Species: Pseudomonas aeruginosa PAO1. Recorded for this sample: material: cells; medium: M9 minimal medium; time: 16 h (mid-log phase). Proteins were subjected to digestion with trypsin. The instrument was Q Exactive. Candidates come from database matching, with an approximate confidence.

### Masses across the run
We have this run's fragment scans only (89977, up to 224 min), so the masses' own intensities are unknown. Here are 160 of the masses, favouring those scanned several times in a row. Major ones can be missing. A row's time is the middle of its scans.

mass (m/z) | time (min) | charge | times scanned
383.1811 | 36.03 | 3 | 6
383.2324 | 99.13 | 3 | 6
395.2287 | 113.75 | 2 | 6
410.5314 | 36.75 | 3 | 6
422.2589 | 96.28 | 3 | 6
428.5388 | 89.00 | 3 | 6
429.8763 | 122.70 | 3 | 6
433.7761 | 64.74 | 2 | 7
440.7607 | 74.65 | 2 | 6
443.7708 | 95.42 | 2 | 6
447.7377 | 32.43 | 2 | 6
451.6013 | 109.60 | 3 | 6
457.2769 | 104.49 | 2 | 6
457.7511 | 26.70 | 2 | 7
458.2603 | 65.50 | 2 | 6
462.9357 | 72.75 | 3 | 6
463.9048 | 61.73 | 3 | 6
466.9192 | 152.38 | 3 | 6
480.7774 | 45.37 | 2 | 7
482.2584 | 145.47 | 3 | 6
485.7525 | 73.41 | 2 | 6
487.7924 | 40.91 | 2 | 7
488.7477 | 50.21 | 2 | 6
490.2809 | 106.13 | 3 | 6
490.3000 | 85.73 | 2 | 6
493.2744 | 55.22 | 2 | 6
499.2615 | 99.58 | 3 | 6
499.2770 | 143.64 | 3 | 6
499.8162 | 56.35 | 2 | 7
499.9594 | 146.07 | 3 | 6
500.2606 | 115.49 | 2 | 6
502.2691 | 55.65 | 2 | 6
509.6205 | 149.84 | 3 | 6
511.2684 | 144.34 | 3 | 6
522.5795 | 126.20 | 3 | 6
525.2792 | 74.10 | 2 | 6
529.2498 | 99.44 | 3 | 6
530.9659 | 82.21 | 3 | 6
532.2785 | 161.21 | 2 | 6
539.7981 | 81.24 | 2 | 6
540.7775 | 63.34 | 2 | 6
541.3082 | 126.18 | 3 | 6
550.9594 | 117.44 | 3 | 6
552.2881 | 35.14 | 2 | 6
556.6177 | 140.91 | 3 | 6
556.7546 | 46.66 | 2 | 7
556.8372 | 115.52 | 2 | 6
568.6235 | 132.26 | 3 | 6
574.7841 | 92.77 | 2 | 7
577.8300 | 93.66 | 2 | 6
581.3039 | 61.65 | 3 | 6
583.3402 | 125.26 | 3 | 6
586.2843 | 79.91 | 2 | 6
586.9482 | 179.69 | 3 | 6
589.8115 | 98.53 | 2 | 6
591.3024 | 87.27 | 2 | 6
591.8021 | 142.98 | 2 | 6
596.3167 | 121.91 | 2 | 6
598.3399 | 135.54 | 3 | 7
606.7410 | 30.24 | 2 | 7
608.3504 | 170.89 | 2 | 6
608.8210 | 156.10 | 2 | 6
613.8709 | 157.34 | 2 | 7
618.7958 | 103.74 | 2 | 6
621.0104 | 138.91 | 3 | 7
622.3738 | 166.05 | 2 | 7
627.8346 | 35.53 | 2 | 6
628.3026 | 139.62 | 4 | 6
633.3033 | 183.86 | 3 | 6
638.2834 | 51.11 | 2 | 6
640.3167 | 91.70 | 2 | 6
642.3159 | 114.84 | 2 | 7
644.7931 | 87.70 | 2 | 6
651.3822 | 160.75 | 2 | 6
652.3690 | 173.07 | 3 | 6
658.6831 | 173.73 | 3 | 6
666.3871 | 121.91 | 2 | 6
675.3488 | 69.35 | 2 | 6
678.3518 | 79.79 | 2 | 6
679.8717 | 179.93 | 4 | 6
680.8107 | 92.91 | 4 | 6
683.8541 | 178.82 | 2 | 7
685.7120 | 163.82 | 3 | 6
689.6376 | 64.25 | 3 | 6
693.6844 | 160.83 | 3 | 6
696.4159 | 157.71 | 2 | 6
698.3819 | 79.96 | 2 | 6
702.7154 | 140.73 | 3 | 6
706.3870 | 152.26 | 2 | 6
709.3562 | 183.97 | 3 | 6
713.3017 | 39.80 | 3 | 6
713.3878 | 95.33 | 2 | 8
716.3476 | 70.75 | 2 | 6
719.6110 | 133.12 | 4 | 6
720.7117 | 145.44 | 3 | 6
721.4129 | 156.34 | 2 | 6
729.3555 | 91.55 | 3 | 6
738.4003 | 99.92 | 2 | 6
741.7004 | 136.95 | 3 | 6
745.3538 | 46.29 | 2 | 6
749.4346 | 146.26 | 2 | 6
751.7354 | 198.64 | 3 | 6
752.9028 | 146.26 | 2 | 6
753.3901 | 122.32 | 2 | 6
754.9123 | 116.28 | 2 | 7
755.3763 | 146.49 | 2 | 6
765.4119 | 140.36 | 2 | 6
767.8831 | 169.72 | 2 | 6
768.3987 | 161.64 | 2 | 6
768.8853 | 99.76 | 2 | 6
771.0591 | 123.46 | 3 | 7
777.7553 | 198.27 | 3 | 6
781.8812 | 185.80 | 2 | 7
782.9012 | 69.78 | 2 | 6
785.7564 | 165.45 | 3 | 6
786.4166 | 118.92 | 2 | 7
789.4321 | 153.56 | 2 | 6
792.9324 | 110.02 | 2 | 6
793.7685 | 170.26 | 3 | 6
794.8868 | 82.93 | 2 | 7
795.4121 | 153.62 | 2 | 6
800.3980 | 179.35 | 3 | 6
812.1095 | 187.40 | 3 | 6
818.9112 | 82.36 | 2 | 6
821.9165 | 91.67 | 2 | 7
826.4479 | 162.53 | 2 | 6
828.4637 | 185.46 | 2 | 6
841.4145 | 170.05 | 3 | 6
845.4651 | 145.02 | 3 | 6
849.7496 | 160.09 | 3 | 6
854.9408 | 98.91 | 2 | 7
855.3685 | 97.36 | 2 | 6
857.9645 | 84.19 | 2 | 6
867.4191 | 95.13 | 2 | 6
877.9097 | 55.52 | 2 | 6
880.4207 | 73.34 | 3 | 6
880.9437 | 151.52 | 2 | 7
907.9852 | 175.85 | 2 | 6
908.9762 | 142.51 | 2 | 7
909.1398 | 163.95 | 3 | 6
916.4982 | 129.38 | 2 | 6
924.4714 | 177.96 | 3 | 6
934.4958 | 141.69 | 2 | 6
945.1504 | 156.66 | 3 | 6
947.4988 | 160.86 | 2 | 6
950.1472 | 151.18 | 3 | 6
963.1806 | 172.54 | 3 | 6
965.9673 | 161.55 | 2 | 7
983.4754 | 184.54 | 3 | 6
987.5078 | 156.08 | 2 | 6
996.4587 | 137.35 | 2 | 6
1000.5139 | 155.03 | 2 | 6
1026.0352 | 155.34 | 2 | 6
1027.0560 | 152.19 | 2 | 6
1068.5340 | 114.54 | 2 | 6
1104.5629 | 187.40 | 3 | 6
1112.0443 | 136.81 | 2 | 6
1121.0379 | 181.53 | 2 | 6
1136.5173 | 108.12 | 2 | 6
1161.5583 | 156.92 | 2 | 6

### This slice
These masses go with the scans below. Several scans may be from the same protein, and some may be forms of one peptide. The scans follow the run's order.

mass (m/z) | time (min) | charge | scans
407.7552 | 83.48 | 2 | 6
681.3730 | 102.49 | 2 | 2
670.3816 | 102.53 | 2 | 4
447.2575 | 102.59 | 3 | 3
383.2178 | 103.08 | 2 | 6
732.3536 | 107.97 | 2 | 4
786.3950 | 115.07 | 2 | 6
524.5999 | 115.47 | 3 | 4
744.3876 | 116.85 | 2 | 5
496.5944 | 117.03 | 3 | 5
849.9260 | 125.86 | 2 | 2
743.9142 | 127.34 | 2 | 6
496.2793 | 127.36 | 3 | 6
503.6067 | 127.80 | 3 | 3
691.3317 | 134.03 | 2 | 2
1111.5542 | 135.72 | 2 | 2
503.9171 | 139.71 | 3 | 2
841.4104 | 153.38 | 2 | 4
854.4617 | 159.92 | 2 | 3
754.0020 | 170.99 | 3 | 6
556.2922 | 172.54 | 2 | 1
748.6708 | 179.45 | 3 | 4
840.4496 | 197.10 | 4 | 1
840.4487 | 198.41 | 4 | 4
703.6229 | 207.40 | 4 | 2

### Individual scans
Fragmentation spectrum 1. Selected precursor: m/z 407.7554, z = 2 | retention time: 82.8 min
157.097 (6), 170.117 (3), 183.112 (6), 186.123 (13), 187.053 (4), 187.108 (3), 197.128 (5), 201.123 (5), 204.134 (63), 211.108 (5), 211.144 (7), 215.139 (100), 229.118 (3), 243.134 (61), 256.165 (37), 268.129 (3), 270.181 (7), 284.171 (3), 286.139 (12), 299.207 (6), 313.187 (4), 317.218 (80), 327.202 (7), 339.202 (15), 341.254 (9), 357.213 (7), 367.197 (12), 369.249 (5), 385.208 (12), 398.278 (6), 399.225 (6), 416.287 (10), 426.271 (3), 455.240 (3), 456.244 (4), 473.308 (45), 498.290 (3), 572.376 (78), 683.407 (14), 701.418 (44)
Fragment matches: int. VG (157.10); y2-H2O (186.12); y2-NH3 (187.11); int. EV-CO (201.12); y2 (204.13); int. EV-H2O (211.11); a2 (215.14); int. EV (229.12); b2 (243.13); int. VGV (256.17); int. EVG-H2O (268.13); int. GVL (270.18); int. EVG (286.14); y3-H2O (299.21); y3 (317.22); int. GVLG (327.20); int. VGVL (369.25); int. EVGV (385.21); y4-H2O (398.28); b4 (399.23); y4 (416.29); y5 (473.31); b5 (498.29); y6 (572.38); y7-H2O (683.41); y7 (701.42)
Possible identities: {"IEVGVLGK": 0.99}
From: Polyribonucleotide nucleotidyltransferase (pnp, Q9HV59)

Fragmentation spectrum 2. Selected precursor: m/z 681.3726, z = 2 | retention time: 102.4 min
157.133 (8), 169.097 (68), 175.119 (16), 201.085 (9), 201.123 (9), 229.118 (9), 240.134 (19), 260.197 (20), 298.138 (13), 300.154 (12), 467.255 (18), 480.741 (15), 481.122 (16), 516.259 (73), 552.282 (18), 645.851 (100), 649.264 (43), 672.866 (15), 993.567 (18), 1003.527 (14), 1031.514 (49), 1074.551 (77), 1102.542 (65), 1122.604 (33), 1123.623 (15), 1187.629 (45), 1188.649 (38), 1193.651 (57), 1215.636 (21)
Fragment matches: none
Possible identities: no peptide assigned

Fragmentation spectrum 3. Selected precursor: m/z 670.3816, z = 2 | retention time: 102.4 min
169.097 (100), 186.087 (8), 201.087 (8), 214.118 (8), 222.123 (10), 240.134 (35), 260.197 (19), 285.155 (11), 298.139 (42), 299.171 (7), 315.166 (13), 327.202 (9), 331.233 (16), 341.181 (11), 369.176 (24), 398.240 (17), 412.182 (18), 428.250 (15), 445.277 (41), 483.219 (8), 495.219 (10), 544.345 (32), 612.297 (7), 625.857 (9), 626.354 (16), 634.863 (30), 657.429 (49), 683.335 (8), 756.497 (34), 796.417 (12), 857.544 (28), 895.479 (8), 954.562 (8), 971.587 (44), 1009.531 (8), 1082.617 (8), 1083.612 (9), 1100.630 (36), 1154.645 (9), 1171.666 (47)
Fragment matches: b2 (169.10); int. NA (186.09); int. AE (201.09); int. VN (214.12); b3-H2O (222.12); b3 (240.13); y2 (260.20); int. VNA (285.16); int. PAE (298.14); int. NAI (299.17); int. NTV (315.17); int. LVN (327.20); y3 (331.23); a4 (341.18); b4 (369.18); int. LVNA (398.24); int. PAEN (412.18); y4-NH3 (428.25); y4 (445.28); b5 (483.22); y5 (544.35); int. PAENTV (612.30); y12-H2O^2 (625.86); y12-NH3^2 (626.35); y12^2 (634.86); y6 (657.43); b7 (683.34); y7 (756.50); b8 (796.42); y8 (857.54); b9 (895.48); y9-NH3 (954.56); y9 (971.59); b10 (1009.53); y10-H2O (1082.62); y10-NH3 (1083.61); y10 (1100.63); y11-NH3 (1154.65); y11 (1171.67)
Possible identities: {"APAENTVLVNAIK": 0.99}
From: Polyribonucleotide nucleotidyltransferase (pnp, Q9HV59)

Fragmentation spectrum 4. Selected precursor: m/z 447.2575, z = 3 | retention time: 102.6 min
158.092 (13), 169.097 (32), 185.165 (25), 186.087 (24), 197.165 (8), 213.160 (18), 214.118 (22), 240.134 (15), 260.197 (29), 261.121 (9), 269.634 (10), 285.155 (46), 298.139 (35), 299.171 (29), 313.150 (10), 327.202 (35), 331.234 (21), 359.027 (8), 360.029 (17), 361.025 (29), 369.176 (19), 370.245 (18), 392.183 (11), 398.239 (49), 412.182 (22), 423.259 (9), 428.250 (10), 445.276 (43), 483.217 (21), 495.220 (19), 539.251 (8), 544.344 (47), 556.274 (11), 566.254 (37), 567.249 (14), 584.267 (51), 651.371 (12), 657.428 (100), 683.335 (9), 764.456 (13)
Same neutral mass as scan 3, at another charge and at about the same time. Shared peaks include that scan's b4, b5, b7, y2, y3, y4, y5 and y6.
Fragment matches: int. NA-CO (158.09); b2 (169.10); int. VL-CO (185.17); int. NA (186.09); int. VL (213.16); int. VN (214.12); b3 (240.13); y2 (260.20); int. VNA (285.16); int. PAE (298.14); int. NAI (299.17); int. LVN (327.20); y3 (331.23); b4 (369.18); int. LVNA (398.24); int. PAEN (412.18); y4-NH3 (428.25); y4 (445.28); b5 (483.22); y5 (544.34); a6 (556.27); b6-H2O (566.25); b6 (584.27); y6 (657.43); b7 (683.34)
Possible identities: {"APAENTVLVNAIK": 0.99}
From: Polyribonucleotide nucleotidyltransferase (pnp, Q9HV59)

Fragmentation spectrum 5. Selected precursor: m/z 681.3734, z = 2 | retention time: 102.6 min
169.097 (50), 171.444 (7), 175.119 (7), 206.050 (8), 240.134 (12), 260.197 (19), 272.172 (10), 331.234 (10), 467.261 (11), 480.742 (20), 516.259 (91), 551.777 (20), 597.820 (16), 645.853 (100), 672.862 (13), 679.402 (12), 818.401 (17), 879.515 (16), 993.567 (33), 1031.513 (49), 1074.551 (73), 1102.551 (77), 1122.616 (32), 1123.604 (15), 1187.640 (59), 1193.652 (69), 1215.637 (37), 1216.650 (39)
Fragment matches: none
Possible identities: no peptide assigned

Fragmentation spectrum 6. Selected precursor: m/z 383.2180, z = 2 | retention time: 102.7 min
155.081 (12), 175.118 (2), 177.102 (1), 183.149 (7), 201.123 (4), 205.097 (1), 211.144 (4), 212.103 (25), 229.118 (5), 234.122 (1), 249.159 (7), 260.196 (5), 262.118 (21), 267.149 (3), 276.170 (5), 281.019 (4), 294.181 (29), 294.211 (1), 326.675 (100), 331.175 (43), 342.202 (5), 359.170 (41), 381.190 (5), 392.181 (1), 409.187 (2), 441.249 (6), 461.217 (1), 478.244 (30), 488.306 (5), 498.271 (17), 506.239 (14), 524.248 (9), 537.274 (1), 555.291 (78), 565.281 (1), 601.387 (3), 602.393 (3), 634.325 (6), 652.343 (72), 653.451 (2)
Fragment matches: int. PG (155.08); int. GF-CO (177.10); a2 (183.15); int. GF (205.10); b2 (211.14); int. PGG (212.10); int. GGF (262.12); y2-H2O (276.17); y2 (294.18); y6^2 (326.68); int. PGGF (359.17); int. GGFF (409.19); y3 (441.25); y4 (498.27); int. PGGFF (506.24); y5 (555.29); y6 (652.34)
Possible identities: {"IPGGFFK": 0.99}
From: Polyribonucleotide nucleotidyltransferase (pnp, Q9HV59)

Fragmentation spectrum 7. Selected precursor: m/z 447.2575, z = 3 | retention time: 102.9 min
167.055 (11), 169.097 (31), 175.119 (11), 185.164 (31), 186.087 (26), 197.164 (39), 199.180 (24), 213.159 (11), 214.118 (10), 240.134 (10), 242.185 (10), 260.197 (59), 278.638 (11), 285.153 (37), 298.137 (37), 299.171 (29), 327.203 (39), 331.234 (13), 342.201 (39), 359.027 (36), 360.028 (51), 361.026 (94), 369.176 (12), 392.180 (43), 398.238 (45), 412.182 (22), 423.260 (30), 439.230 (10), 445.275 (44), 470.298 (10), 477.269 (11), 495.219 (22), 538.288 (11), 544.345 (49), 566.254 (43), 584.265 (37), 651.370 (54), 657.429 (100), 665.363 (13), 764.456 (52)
Same precursor as scan 4 and at about the same time. Shared peaks include scan 4's b3, b4, b6, y2, y3, y4, y5 and y6.
Fragment matches: b2 (169.10); b3 (240.13); y2 (260.20); int. VNA (285.15); int. PAE (298.14); int. NAI (299.17); int. LVN (327.20); y3 (331.23); b4 (369.18); int. LVNA (398.24); int. PAEN (412.18); y4 (445.28); y5 (544.35); b6-H2O (566.25); b6 (584.27); y6 (657.43)
Possible identities: {"APAENTVLVNAIK": 0.99}
From: Polyribonucleotide nucleotidyltransferase (pnp, Q9HV59)
Probable second peptide in the scan: KLLDYLK (2+), giving b2 (242.19); y3 (423.26); b4 (470.30); y4 (538.29); y5 (651.37); y6 (764.46)

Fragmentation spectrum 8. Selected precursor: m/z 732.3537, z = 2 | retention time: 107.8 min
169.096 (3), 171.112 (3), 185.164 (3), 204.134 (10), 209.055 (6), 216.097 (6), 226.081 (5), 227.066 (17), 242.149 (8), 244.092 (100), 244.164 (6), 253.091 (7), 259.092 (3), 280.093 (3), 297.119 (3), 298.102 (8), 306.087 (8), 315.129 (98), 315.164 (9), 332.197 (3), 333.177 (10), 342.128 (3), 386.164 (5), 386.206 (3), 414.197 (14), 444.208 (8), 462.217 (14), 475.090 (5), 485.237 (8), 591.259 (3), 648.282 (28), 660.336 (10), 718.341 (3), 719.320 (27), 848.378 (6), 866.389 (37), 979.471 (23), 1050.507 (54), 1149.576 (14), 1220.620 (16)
Fragment matches: int. AV (171.11); y2 (204.13); a2 (216.10); b2-H2O (226.08); b2-NH3 (227.07); int. AVA (242.15); b2 (244.09); int. EE (259.09); b3-H2O (297.12); b3-NH3 (298.10); b3 (315.13); y3-H2O (315.16); int. ALF (332.20); y3 (333.18); a4 (386.21); b4 (414.20); y4-H2O (444.21); y4 (462.22); b5 (485.24); y5 (591.26); y6 (648.28); y7 (719.32); y8-H2O (848.38); y8 (866.39); y9 (979.47); y10 (1050.51); y11 (1149.58); y12 (1220.62)
Possible identities: {"DQAVALFAGEEEGK": 0.99}
From: Polyribonucleotide nucleotidyltransferase (pnp, Q9HV59)

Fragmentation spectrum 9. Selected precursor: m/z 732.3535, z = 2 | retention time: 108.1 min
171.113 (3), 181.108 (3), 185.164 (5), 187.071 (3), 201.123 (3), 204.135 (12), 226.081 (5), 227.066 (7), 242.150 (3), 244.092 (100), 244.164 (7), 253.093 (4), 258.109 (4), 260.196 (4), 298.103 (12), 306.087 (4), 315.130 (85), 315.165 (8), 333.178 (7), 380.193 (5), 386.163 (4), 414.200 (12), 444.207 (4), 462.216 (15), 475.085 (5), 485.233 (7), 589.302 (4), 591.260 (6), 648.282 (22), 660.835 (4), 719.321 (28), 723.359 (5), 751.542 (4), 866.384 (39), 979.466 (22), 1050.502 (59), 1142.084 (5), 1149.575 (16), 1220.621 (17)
The same precursor as scan 8 and at about the same time. Shared peaks include that scan's y5, y6, y7, y8, y9, y10, y11 and y12.
Fragment matches: int. AV (171.11); int. GE (187.07); y2 (204.14); b2-H2O (226.08); b2-NH3 (227.07); int. AVA (242.15); b2 (244.09); int. AGE (258.11); b3-NH3 (298.10); b3 (315.13); y3-H2O (315.17); y3 (333.18); b4 (414.20); y4-H2O (444.21); y4 (462.22); b5 (485.23); y5 (591.26); y6 (648.28); y7 (719.32); precursor-H2O^2 (723.36); y8 (866.38); y9 (979.47); y10 (1050.50); y11 (1149.58); y12 (1220.62)
Possible identities: {"DQAVALFAGEEEGK": 0.99}
From: Polyribonucleotide nucleotidyltransferase (pnp, Q9HV59)

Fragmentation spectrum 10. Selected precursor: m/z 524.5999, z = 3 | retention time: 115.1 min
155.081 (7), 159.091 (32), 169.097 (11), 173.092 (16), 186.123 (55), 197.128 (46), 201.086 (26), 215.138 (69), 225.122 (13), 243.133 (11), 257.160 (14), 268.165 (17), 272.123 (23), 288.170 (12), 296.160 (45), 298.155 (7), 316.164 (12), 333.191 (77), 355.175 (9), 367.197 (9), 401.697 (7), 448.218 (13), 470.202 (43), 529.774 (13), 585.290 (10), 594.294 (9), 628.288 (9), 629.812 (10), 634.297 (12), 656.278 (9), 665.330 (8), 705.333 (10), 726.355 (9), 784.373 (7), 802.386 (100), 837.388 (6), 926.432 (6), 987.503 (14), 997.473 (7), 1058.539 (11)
Fragment matches: imm W (159.09); int. PA (169.10); int. AE-CO (173.09); int. GK (186.12); int. AE (201.09); a2 (215.14); b2-H2O (225.12); b2 (243.13); int. AGK (257.16); int. AAE (272.12); b3-H2O (296.16); y2-NH3 (316.16); y2 (333.19); int. PAW (355.18); b4-H2O (367.20); y6^2 (401.70); y3 (448.22); int. PAWD (470.20); y9^2 (529.77); b6 (585.29); y10^2 (594.29); y11^2 (629.81); y4 (634.30); int. PAWDW (656.28); y12^2 (665.33); y5 (705.33); y6-H2O (784.37); y6 (802.39); y8 (987.50); y9 (1058.54)
Possible identities: {"ELAAEAGKPAWDWK": 0.99}
From: Polyribonucleotide nucleotidyltransferase (pnp, Q9HV59)

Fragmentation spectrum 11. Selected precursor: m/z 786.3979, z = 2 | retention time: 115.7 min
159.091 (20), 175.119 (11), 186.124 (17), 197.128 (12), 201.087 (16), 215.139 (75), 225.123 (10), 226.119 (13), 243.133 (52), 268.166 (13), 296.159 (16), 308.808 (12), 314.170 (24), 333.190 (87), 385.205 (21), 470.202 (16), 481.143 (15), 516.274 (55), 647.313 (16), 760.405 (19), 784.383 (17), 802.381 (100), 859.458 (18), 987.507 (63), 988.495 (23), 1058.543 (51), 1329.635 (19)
Same neutral mass as scan 10, in a different charge state. Recurring here: that scan's b2, y2, y6, y8 and y9.
Fragment matches: imm W (159.09); int. GK (186.12); int. AE (201.09); a2 (215.14); b2-H2O (225.12); b2 (243.13); b3-H2O (296.16); b3 (314.17); y2 (333.19); b4 (385.21); int. PAWD (470.20); y6-H2O (784.38); y6 (802.38); y8 (987.51); y9 (1058.54); y12 (1329.64)
Possible identities: {"ELAAEAGKPAWDWK": 0.99}
From: Polyribonucleotide nucleotidyltransferase (pnp, Q9HV59)

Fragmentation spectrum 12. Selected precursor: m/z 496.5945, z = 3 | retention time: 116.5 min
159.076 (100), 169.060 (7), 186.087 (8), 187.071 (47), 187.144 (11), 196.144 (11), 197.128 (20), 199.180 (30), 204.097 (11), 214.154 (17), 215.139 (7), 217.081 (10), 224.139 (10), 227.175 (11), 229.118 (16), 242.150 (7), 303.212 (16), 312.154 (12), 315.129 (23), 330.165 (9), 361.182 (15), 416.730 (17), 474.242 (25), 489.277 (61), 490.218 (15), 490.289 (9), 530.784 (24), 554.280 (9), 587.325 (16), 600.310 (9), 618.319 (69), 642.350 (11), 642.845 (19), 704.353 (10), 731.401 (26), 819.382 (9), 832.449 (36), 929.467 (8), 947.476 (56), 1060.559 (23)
Fragment matches: a2 (159.08); b2-H2O (169.06); b2 (187.07); int. TL-CO (187.14); int. TL-H2O (197.13); int. LL-CO (199.18); int. QL-CO (214.15); int. TL (215.14); int. DT (217.08); int. LL (227.18); int. LD (229.12); int. QL (242.15); y2 (303.21); int. LDT-H2O (312.15); b3 (315.13); int. LDT (330.17); y7^2 (416.73); y8^2 (474.24); y4 (489.28); y9^2 (530.78); y10^2 (587.33); y5-H2O (600.31); y5 (618.32); y11-H2O^2 (642.35); y11-NH3^2 (642.85); y6 (731.40); y7 (832.45); y8-H2O (929.47); y8 (947.48); y9 (1060.56)
Possible identities: {"DAQLLDTLEGERK": 0.99}
From: Polyribonucleotide nucleotidyltransferase (pnp, Q9HV59)

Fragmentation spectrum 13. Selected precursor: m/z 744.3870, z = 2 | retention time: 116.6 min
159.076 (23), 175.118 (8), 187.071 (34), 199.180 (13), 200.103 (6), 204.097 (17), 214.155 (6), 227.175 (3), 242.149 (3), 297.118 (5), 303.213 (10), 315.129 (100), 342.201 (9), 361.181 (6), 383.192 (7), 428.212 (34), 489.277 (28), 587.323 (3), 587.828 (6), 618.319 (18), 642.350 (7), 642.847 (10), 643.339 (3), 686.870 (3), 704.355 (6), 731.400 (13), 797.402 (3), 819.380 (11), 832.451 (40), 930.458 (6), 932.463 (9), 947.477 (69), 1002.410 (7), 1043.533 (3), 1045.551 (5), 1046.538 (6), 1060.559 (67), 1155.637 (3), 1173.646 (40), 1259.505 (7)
Same neutral mass as scan 12, at another charge and at about the same time. Recurring here: scan 12's y2, y4, y5, y6, y7, y8, y9 and y10^2.
Fragment matches: a2 (159.08); b2 (187.07); int. LL-CO (199.18); int. AQ (200.10); int. QL-CO (214.16); int. LL (227.18); int. QL (242.15); b3-H2O (297.12); y2 (303.21); b3 (315.13); int. LLD (342.20); b4 (428.21); y4 (489.28); y10^2 (587.32); y5 (618.32); y11-H2O^2 (642.35); y11-NH3^2 (642.85); y12^2 (686.87); y6 (731.40); y7 (832.45); y8-NH3 (930.46); y8 (947.48); y9-NH3 (1043.53); y9 (1060.56); y10-H2O (1155.64); y10 (1173.65)
Possible identities: {"DAQLLDTLEGERK": 0.99}
From: Polyribonucleotide nucleotidyltransferase (pnp, Q9HV59)

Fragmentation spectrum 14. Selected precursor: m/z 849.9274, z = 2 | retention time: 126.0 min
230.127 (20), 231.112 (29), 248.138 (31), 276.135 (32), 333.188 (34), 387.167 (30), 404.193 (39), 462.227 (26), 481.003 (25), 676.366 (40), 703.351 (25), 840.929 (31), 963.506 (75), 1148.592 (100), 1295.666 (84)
Fragment matches: a2 (248.14); b2 (276.14); y3 (333.19); b3-NH3 (387.17); b3 (404.19); y4 (462.23); y6 (676.37); y13-H2O^2 (703.35); precursor-H2O^2 (840.93); y9 (963.51); y11 (1148.59); y12 (1295.67)
Possible identities: {"QFQFGQSTVTLETGR": 0.99}
From: Polyribonucleotide nucleotidyltransferase (pnp, Q9HV59)

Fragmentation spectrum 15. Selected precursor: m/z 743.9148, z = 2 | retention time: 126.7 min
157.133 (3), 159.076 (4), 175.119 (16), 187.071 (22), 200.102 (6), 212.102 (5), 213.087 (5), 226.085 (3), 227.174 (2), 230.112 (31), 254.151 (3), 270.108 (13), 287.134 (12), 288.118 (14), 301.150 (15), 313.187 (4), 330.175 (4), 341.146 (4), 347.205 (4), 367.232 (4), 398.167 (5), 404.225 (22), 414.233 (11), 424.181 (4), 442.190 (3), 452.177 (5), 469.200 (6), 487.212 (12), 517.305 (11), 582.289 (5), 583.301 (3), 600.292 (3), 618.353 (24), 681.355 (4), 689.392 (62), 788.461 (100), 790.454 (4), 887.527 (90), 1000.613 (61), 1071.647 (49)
Fragment matches: a2 (159.08); y1 (175.12); b2 (187.07); int. QA (200.10); int. TQ-H2O (212.10); int. TQ (230.11); b3-H2O (270.11); b3 (288.12); int. TQA (301.15); int. QAL (313.19); y3-NH3 (330.18); y3 (347.21); b4-H2O (398.17); y4 (404.23); int. TQAL (414.23); b5-H2O (469.20); b5 (487.21); y5 (517.31); b6-H2O (582.29); b6 (600.29); y6 (618.35); b7-H2O (681.36); y7 (689.39); y8 (788.46); y9 (887.53); y10 (1000.61); y11 (1071.65)
Possible identities: {"GETQALVVATLGTAR": 0.99}
From: Polyribonucleotide nucleotidyltransferase (pnp, Q9HV59)

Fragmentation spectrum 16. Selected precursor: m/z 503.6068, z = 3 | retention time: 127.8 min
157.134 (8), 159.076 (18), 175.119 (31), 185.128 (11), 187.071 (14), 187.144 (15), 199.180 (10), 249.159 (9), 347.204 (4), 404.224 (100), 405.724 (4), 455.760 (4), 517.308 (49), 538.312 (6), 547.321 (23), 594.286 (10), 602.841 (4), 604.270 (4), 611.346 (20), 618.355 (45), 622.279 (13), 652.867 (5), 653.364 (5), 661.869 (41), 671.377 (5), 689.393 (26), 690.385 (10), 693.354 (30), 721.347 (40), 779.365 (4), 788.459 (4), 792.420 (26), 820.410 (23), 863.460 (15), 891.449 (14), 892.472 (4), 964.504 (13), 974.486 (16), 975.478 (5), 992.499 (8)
Fragment matches: none
Possible identities: none found

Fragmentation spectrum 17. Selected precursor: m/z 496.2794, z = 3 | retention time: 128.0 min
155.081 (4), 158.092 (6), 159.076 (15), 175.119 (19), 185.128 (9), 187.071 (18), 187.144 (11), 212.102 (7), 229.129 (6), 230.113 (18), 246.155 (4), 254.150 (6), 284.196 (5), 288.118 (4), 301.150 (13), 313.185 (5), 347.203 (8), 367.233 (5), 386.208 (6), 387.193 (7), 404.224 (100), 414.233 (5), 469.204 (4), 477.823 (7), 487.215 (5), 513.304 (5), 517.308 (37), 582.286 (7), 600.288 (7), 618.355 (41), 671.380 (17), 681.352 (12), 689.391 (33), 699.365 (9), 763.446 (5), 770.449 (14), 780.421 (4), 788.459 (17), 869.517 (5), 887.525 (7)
The same neutral mass as scan 15, at another charge. Recurring here: that scan's y1, y3, y4, y5, y6, y7, y8 and y9.
Fragment matches: y1-NH3 (158.09); a2 (159.08); y1 (175.12); int. AL (185.13); b2 (187.07); int. TQ-H2O (212.10); y2-NH3 (229.13); int. TQ (230.11); y2 (246.16); int. ALV (284.20); b3 (288.12); int. TQA (301.15); int. QAL (313.19); y3 (347.20); y4-NH3 (387.19); y4 (404.22); int. TQAL (414.23); b5-H2O (469.20); b5 (487.22); y5 (517.31); b6-H2O (582.29); y6 (618.36); y7-H2O (671.38); b7-H2O (681.35); y7 (689.39); b7 (699.37); y8-H2O (770.45); b8-H2O (780.42); y8 (788.46); y9-H2O (869.52); y9 (887.53)
Possible identities: {"GETQALVVATLGTAR": 0.99}
From: Polyribonucleotide nucleotidyltransferase (pnp, Q9HV59)

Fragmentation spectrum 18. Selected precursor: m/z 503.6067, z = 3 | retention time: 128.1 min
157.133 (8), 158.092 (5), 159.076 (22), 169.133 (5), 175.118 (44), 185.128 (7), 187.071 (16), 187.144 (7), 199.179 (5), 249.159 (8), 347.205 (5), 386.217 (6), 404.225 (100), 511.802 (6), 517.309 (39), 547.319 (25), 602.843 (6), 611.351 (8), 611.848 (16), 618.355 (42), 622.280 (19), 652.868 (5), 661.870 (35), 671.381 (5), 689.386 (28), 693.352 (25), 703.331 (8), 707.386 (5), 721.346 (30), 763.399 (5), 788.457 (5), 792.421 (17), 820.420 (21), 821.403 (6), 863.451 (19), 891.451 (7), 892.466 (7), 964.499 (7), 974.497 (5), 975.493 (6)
Fragment matches: none
Possible identities: no confident match

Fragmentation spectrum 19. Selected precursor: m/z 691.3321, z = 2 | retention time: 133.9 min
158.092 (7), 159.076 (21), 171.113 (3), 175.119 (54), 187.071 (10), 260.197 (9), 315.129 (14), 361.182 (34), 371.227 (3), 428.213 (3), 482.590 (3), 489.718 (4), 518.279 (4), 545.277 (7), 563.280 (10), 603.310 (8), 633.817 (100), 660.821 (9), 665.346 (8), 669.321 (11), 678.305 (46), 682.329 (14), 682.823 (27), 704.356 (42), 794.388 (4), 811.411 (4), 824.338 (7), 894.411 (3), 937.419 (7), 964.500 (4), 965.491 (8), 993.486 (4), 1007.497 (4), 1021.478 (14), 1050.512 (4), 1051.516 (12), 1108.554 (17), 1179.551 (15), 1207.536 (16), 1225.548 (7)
Relative to scan 13, this peptide measures about 106.11 Da lighter. Recurring here: that scan's b2, b3 and b4. Moved by the same mass, divided by the ion's charge: that scan's y12^2 to 633.82 (y11^2 here).
Fragment matches: y1-NH3 (158.09); a2 (159.08); y1 (175.12); b2 (187.07); b3 (315.13); y3 (361.18); b4 (428.21); y5 (603.31); y11^2 (633.82); b6 (678.31); precursor-H2O^2 (682.33); precursor-NH3^2 (682.82); y6 (704.36); y7-NH3 (824.34); y8-NH3 (937.42); a9 (993.49); b9 (1021.48); y9-NH3 (1050.51); a11 (1179.55); b11 (1207.54)
Possible identities: {"DAQLLDTLEGER with a sodium ion in place of a proton (+21.982 Da) (unlocalised)": 0.90}
From: Polyribonucleotide nucleotidyltransferase (pnp, Q9HV59)

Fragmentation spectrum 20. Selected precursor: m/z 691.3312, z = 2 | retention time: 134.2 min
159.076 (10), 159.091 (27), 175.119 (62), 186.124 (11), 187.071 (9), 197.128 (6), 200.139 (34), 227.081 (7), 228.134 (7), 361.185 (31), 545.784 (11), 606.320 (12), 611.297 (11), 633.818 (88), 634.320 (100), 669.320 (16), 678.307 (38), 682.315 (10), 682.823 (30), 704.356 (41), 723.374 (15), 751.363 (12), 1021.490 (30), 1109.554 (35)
The same neutral mass and time as scan 19, whose b2, b6, b9, y3, y6 and y11^2 are here too. So this is probably the same peptide, although on its own this scan gives no match.
Fragment matches: none
Possible identities: none found

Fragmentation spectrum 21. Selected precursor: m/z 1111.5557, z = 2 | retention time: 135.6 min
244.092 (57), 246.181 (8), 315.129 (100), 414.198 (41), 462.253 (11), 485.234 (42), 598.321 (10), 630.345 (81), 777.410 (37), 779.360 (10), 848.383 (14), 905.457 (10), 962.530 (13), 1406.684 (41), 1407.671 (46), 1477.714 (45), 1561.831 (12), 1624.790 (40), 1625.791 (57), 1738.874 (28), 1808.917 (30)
Compared with scan 8, the neutral mass is about 758.40 Da heavier. Recurring here: that scan's b2, b3, b4 and b5. Shifted by that mass: scan 8's y2 to 962.53 (y9 here), y6 to 1406.68 (y13 here), y7 to 1477.71 (y14 here), y8 to 1624.79 (y15 here), y10 to 1808.92 (y17 here).
Fragment matches: b2 (244.09); y2 (246.18); b3 (315.13); b4 (414.20); y4 (462.25); b5 (485.23); b6 (598.32); y6 (630.35); y7 (777.41); y9 (962.53); y13 (1406.68); y14 (1477.71); y15 (1624.79); y15 13C (1625.79); y17 (1808.92)
Possible identities: {"DQAVALFAGEEEGKFPASEVK": 0.99}
From: Polyribonucleotide nucleotidyltransferase (pnp, Q9HV59)

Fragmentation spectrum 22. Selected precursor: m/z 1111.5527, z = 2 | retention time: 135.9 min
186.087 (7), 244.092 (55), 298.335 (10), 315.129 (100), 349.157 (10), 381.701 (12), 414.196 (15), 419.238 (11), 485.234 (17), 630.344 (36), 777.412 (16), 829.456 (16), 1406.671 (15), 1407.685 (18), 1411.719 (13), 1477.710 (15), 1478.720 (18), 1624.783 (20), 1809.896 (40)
Same precursor as scan 21 and at about the same time. Shared peaks include scan 21's b3, b4, b5, y6, y7, y13, y14 and y15.
Fragment matches: b2 (244.09); b3 (315.13); b4 (414.20); b5 (485.23); y6 (630.34); y7 (777.41); y13 (1406.67); y13 13C (1407.69); y14 (1477.71); y14 13C (1478.72); y15 (1624.78)
Possible identities: {"DQAVALFAGEEEGKFPASEVK": 0.90}
From: Polyribonucleotide nucleotidyltransferase (pnp, Q9HV59)

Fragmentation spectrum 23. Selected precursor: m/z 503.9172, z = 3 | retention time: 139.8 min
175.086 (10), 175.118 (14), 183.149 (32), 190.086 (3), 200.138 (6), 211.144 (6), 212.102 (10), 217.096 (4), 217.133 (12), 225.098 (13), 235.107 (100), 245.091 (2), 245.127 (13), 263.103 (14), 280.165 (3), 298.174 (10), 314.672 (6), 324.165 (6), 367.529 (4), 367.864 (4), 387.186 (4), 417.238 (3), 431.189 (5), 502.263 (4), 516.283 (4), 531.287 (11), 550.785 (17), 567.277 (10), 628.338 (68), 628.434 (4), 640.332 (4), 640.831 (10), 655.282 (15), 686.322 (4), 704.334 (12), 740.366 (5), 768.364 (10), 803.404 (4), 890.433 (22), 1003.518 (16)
Fragment matches: int. PL-CO (183.15); int. PL (211.14); int. FP-CO (217.13); a2 (235.11); b2-H2O (245.09); int. FP (245.13); b2 (263.10); int. PLS-H2O (280.17); int. PLS (298.17); int. SVH (324.17); y9^3 (367.53); y9^3 13C (367.86); y3-NH3 (387.19); y8^2 (502.26); y9^2 (550.79); y4 (567.28); y5-H2O (686.32); y5 (704.33); y6 (803.40); y7 (890.43); y8 (1003.52)
Possible identities: {"DFFPLSVHYQEK": 0.99}
From: Polyribonucleotide nucleotidyltransferase (pnp, Q9HV59)
Probable second peptide in the scan: SHPFEGILPNLER (3+), giving y1 (175.12); b2 (225.10); y4 (531.29); y5 (628.34); b6 (655.28); b7 (768.36)

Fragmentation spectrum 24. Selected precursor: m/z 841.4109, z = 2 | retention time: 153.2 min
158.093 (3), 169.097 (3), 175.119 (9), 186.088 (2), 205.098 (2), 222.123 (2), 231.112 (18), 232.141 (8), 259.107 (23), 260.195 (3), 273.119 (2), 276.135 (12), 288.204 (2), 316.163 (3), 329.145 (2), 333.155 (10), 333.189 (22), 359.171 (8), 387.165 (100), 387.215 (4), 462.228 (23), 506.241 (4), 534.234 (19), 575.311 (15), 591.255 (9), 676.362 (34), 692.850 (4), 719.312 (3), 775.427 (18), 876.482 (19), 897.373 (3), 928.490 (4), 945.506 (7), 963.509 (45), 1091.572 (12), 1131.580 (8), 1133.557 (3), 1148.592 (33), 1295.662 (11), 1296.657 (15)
Relative to scan 14, this peptide measures about 17.03 Da lighter. Shared peaks include scan 14's y3, y4, y6, y9, y11 and y12. Shifted by that mass: that scan's b2 to 259.11, b3 to 387.17.
Fragment matches: y1-NH3 (158.09); y1 (175.12); int. GQ (186.09); int. FG (205.10); a2 (231.11); y2 (232.14); b2 (259.11); int. GQS (273.12); int. FQ (276.14); y3-NH3 (316.16); int. QFG (333.16); y3 (333.19); a3 (359.17); b3 (387.17); y4 (462.23); a4 (506.24); b4 (534.23); y5 (575.31); b5 (591.26); y6 (676.36); b6 (719.31); y7 (775.43); y8 (876.48); y9-H2O (945.51); y9 (963.51); y10 (1091.57); y11-NH3 (1131.58); y11 (1148.59); y12 (1295.66); y12 13C (1296.66)
Possible identities: {"[Gln->pyro-Glu]-QFQFGQSTVTLETGR": 0.99}
From: Polyribonucleotide nucleotidyltransferase (pnp, Q9HV59)

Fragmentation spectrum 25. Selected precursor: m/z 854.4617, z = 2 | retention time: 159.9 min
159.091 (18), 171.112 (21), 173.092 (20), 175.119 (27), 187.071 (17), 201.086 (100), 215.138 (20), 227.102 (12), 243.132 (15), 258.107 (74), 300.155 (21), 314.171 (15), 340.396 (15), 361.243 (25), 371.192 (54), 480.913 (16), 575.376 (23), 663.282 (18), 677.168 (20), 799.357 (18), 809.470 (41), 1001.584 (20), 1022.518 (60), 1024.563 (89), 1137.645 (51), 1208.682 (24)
Fragment matches: int. LG (171.11); a2 (173.09); int. GE (187.07); b2 (201.09); int. TI (215.14); int. EL (243.13); int. GEA (258.11); int. ELG (300.16); b3 (314.17); y3 (361.24); b4 (371.19); y5 (575.38); y7 (809.47); y9 (1024.56); y10 (1137.65); y11 (1208.68)
Possible identities: {"AELGEAISQAYTITIK": 0.99}
From: Polyribonucleotide nucleotidyltransferase (pnp, Q9HV59)

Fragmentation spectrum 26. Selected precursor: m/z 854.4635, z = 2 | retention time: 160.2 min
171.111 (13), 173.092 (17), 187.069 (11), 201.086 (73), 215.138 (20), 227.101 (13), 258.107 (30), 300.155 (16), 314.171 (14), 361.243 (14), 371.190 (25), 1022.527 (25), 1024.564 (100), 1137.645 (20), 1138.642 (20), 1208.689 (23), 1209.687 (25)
The same precursor as scan 25 and at about the same time. Shared peaks include that scan's b2, b3, b4, y3, y9, y10 and y11.
Fragment matches: int. LG (171.11); a2 (173.09); int. GE (187.07); b2 (201.09); int. TI (215.14); int. GEA (258.11); int. ELG (300.16); b3 (314.17); y3 (361.24); b4 (371.19); y9 (1024.56); y10 (1137.65); y10 13C (1138.64); y11 (1208.69); y11 13C (1209.69)
Possible identities: {"AELGEAISQAYTITIK": 0.90}
From: Polyribonucleotide nucleotidyltransferase (pnp, Q9HV59)

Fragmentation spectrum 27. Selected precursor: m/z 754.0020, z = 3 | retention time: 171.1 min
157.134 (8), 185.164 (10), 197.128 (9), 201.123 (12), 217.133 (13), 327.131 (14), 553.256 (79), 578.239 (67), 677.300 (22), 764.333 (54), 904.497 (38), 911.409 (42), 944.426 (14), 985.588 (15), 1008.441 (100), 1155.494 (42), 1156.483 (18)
Fragment matches: y10^2 (553.26); y5 (578.24); y6 (677.30); y7 (764.33); y8 (911.41); b8-CH4SO (944.43); b8 (1008.44); b9 (1155.49)
Possible identities: {"DAFM[Oxidation]LHYNFPPFSVGEC[Carbamidomethyl]GR": 0.90}
From: Polyribonucleotide nucleotidyltransferase (pnp, Q9HV59)

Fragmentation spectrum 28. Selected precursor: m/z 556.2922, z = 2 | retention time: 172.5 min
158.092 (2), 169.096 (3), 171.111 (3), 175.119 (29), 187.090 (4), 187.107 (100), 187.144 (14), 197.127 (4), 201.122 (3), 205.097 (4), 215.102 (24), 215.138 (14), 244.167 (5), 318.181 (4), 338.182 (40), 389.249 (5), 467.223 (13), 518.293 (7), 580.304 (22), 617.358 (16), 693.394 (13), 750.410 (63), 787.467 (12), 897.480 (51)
Fragment matches: y1-NH3 (158.09); int. GL (171.11); y1 (175.12); a2 (187.11); int. FG (205.10); b2 (215.10); int. FGL (318.18); y2 (338.18); y3 (467.22); y4 (580.30); y5 (693.39); y6 (750.41); y7 (897.48)
Possible identities: {"DVFGLLEYR": 0.99}
From: Polyribonucleotide nucleotidyltransferase (pnp, Q9HV59)

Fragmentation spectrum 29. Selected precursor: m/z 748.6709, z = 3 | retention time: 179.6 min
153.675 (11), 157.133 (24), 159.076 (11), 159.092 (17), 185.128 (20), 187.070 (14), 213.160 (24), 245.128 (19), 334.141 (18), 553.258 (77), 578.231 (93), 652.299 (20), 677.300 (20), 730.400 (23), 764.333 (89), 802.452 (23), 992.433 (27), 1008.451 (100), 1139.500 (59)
Compared with scan 27, this peptide measures about 15.99 Da lighter. Shared peaks include that scan's y5, y6, y7 and y10^2. Shifted by that mass: that scan's b8 to 992.43, b9 to 1139.50.
Fragment matches: a2 (159.08); b2 (187.07); int. FP (245.13); b3 (334.14); y10^2 (553.26); y5 (578.23); y6 (677.30); y7 (764.33); b8 (992.43); y9 (1008.45); b9 (1139.50)
Possible identities: {"DAFMLHYNFPPFSVGEC[Carbamidomethyl]GR": 0.90}
From: Polyribonucleotide nucleotidyltransferase (pnp, Q9HV59)

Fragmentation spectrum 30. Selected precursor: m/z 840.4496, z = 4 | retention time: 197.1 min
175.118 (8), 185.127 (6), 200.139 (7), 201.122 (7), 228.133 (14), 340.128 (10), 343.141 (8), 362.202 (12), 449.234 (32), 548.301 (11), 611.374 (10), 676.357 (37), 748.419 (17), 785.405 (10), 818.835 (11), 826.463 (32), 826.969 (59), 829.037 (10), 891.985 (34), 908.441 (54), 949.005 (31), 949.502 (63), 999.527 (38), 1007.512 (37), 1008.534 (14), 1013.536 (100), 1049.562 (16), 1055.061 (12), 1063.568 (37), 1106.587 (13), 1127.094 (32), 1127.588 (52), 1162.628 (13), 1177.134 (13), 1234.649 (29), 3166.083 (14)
Fragment matches: int. VQ-CO (200.14); int. TV (201.12); int. VQ (228.13); y3 (362.20); y4 (449.23); y5 (548.30); b10^2 (611.37); y7 (748.42); b14^2 (826.46); b14^2 13C (826.97); b15^2 (891.99); y8 (908.44); b16^2 (949.01); b16^2 13C (949.50); y9 (1007.51); b17^2 (1013.54); y10 (1106.59); b19^2 (1127.09); b19^2 13C (1127.59); y11 (1234.65)
Possible identities: {"LIDRPIRPLFPEGFMNEVQVVC[Carbamidomethyl]TVVSTNK": 0.90}
From: Polyribonucleotide nucleotidyltransferase (pnp, Q9HV59)

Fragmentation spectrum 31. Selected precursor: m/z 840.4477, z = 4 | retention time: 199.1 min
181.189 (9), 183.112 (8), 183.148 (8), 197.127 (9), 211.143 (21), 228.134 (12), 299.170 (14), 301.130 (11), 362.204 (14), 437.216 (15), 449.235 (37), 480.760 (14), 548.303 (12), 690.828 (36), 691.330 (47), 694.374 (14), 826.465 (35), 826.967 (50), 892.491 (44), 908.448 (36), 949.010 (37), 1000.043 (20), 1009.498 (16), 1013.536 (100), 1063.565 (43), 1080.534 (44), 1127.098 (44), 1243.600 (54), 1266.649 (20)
The same precursor as scan 30, but 2 min later. The peaks in common include scan 30's b14^2, b16^2, b17^2, b19^2, y3, y4, y5 and y8.
Fragment matches: y3 (362.20); y4 (449.24); y5 (548.30); b14^2 (826.47); b14^2 13C (826.97); y8 (908.45); b16^2 (949.01); b17^2 (1013.54); b19^2 (1127.10)
Possible identities: {"LIDRPIRPLFPEGFMNEVQVVC[Carbamidomethyl]TVVSTNK": 0.90}
From: Polyribonucleotide nucleotidyltransferase (pnp, Q9HV59)

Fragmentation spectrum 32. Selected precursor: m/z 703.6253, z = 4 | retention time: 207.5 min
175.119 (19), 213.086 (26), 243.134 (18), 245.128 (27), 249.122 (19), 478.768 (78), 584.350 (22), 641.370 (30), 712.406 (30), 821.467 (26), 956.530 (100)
Fragment matches: y1 (175.12); int. DP (213.09); int. PF (245.13); y10^2 (478.77); y6 (584.35); y7 (641.37); y8 (712.41); y10 (956.53)
Possible identities: {"SDPDIAAMIGTSAALAISGIPFAGPIGAAR": 0.60}
From: Polyribonucleotide nucleotidyltransferase (pnp, Q9HV59), if the peptide is right

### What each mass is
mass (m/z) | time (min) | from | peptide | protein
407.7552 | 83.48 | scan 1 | IEVGVLGK | pnp
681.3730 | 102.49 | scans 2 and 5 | no label | -
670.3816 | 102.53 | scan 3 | APAENTVLVNAIK | pnp
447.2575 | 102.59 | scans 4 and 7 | APAENTVLVNAIK | pnp
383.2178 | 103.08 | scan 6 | IPGGFFK | pnp
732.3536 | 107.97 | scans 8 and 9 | DQAVALFAGEEEGK | pnp
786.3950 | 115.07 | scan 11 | ELAAEAGKPAWDWK | pnp
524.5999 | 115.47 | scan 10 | ELAAEAGKPAWDWK | pnp
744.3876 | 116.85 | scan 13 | DAQLLDTLEGERK | pnp
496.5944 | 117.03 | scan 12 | DAQLLDTLEGERK | pnp
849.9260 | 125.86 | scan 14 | QFQFGQSTVTLETGR | pnp
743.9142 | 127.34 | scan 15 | GETQALVVATLGTAR | pnp
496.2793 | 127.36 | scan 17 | GETQALVVATLGTAR | pnp
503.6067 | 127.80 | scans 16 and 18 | no label | -
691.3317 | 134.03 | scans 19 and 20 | DAQLLDTLEGER with a sodium ion in place of a proton (+21.982 Da) (unlocalised) | pnp
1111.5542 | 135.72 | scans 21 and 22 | DQAVALFAGEEEGKFPASEVK | pnp
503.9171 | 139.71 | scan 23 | DFFPLSVHYQEK | pnp
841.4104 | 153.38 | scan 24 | [Gln->pyro-Glu]-QFQFGQSTVTLETGR | pnp
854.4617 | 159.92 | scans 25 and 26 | AELGEAISQAYTITIK | pnp
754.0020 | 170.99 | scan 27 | DAFM[Oxidation]LHYNFPPFSVGEC[Carbamidomethyl]GR | pnp
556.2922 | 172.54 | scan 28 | DVFGLLEYR | pnp
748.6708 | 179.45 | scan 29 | DAFMLHYNFPPFSVGEC[Carbamidomethyl]GR | pnp
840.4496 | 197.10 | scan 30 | LIDRPIRPLFPEGFMNEVQVVC[Carbamidomethyl]TVVSTNK | pnp
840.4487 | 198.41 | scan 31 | LIDRPIRPLFPEGFMNEVQVVC[Carbamidomethyl]TVVSTNK | pnp
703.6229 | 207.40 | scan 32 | SDPDIAAMIGTSAALAISGIPFAGPIGAAR (uncertain) | pnp, if the peptide is right

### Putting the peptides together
- Scans 1, 3, 4, 6, 7, 8, 9, 10, 11, 12, 13, 14, 15, 17, 19, 21, 22, 23, 24, 25, 26, 27, 28, 29, 30 and 31: 15 peptides of Polyribonucleotide nucleotidyltransferase (pnp, Q9HV59). These scans cover residues 7-21, 54-65, 72-78, 93-121, 221-263, 275-304, 330-337 and 347-393 of its 701 residues. Scan 32 may belong here too.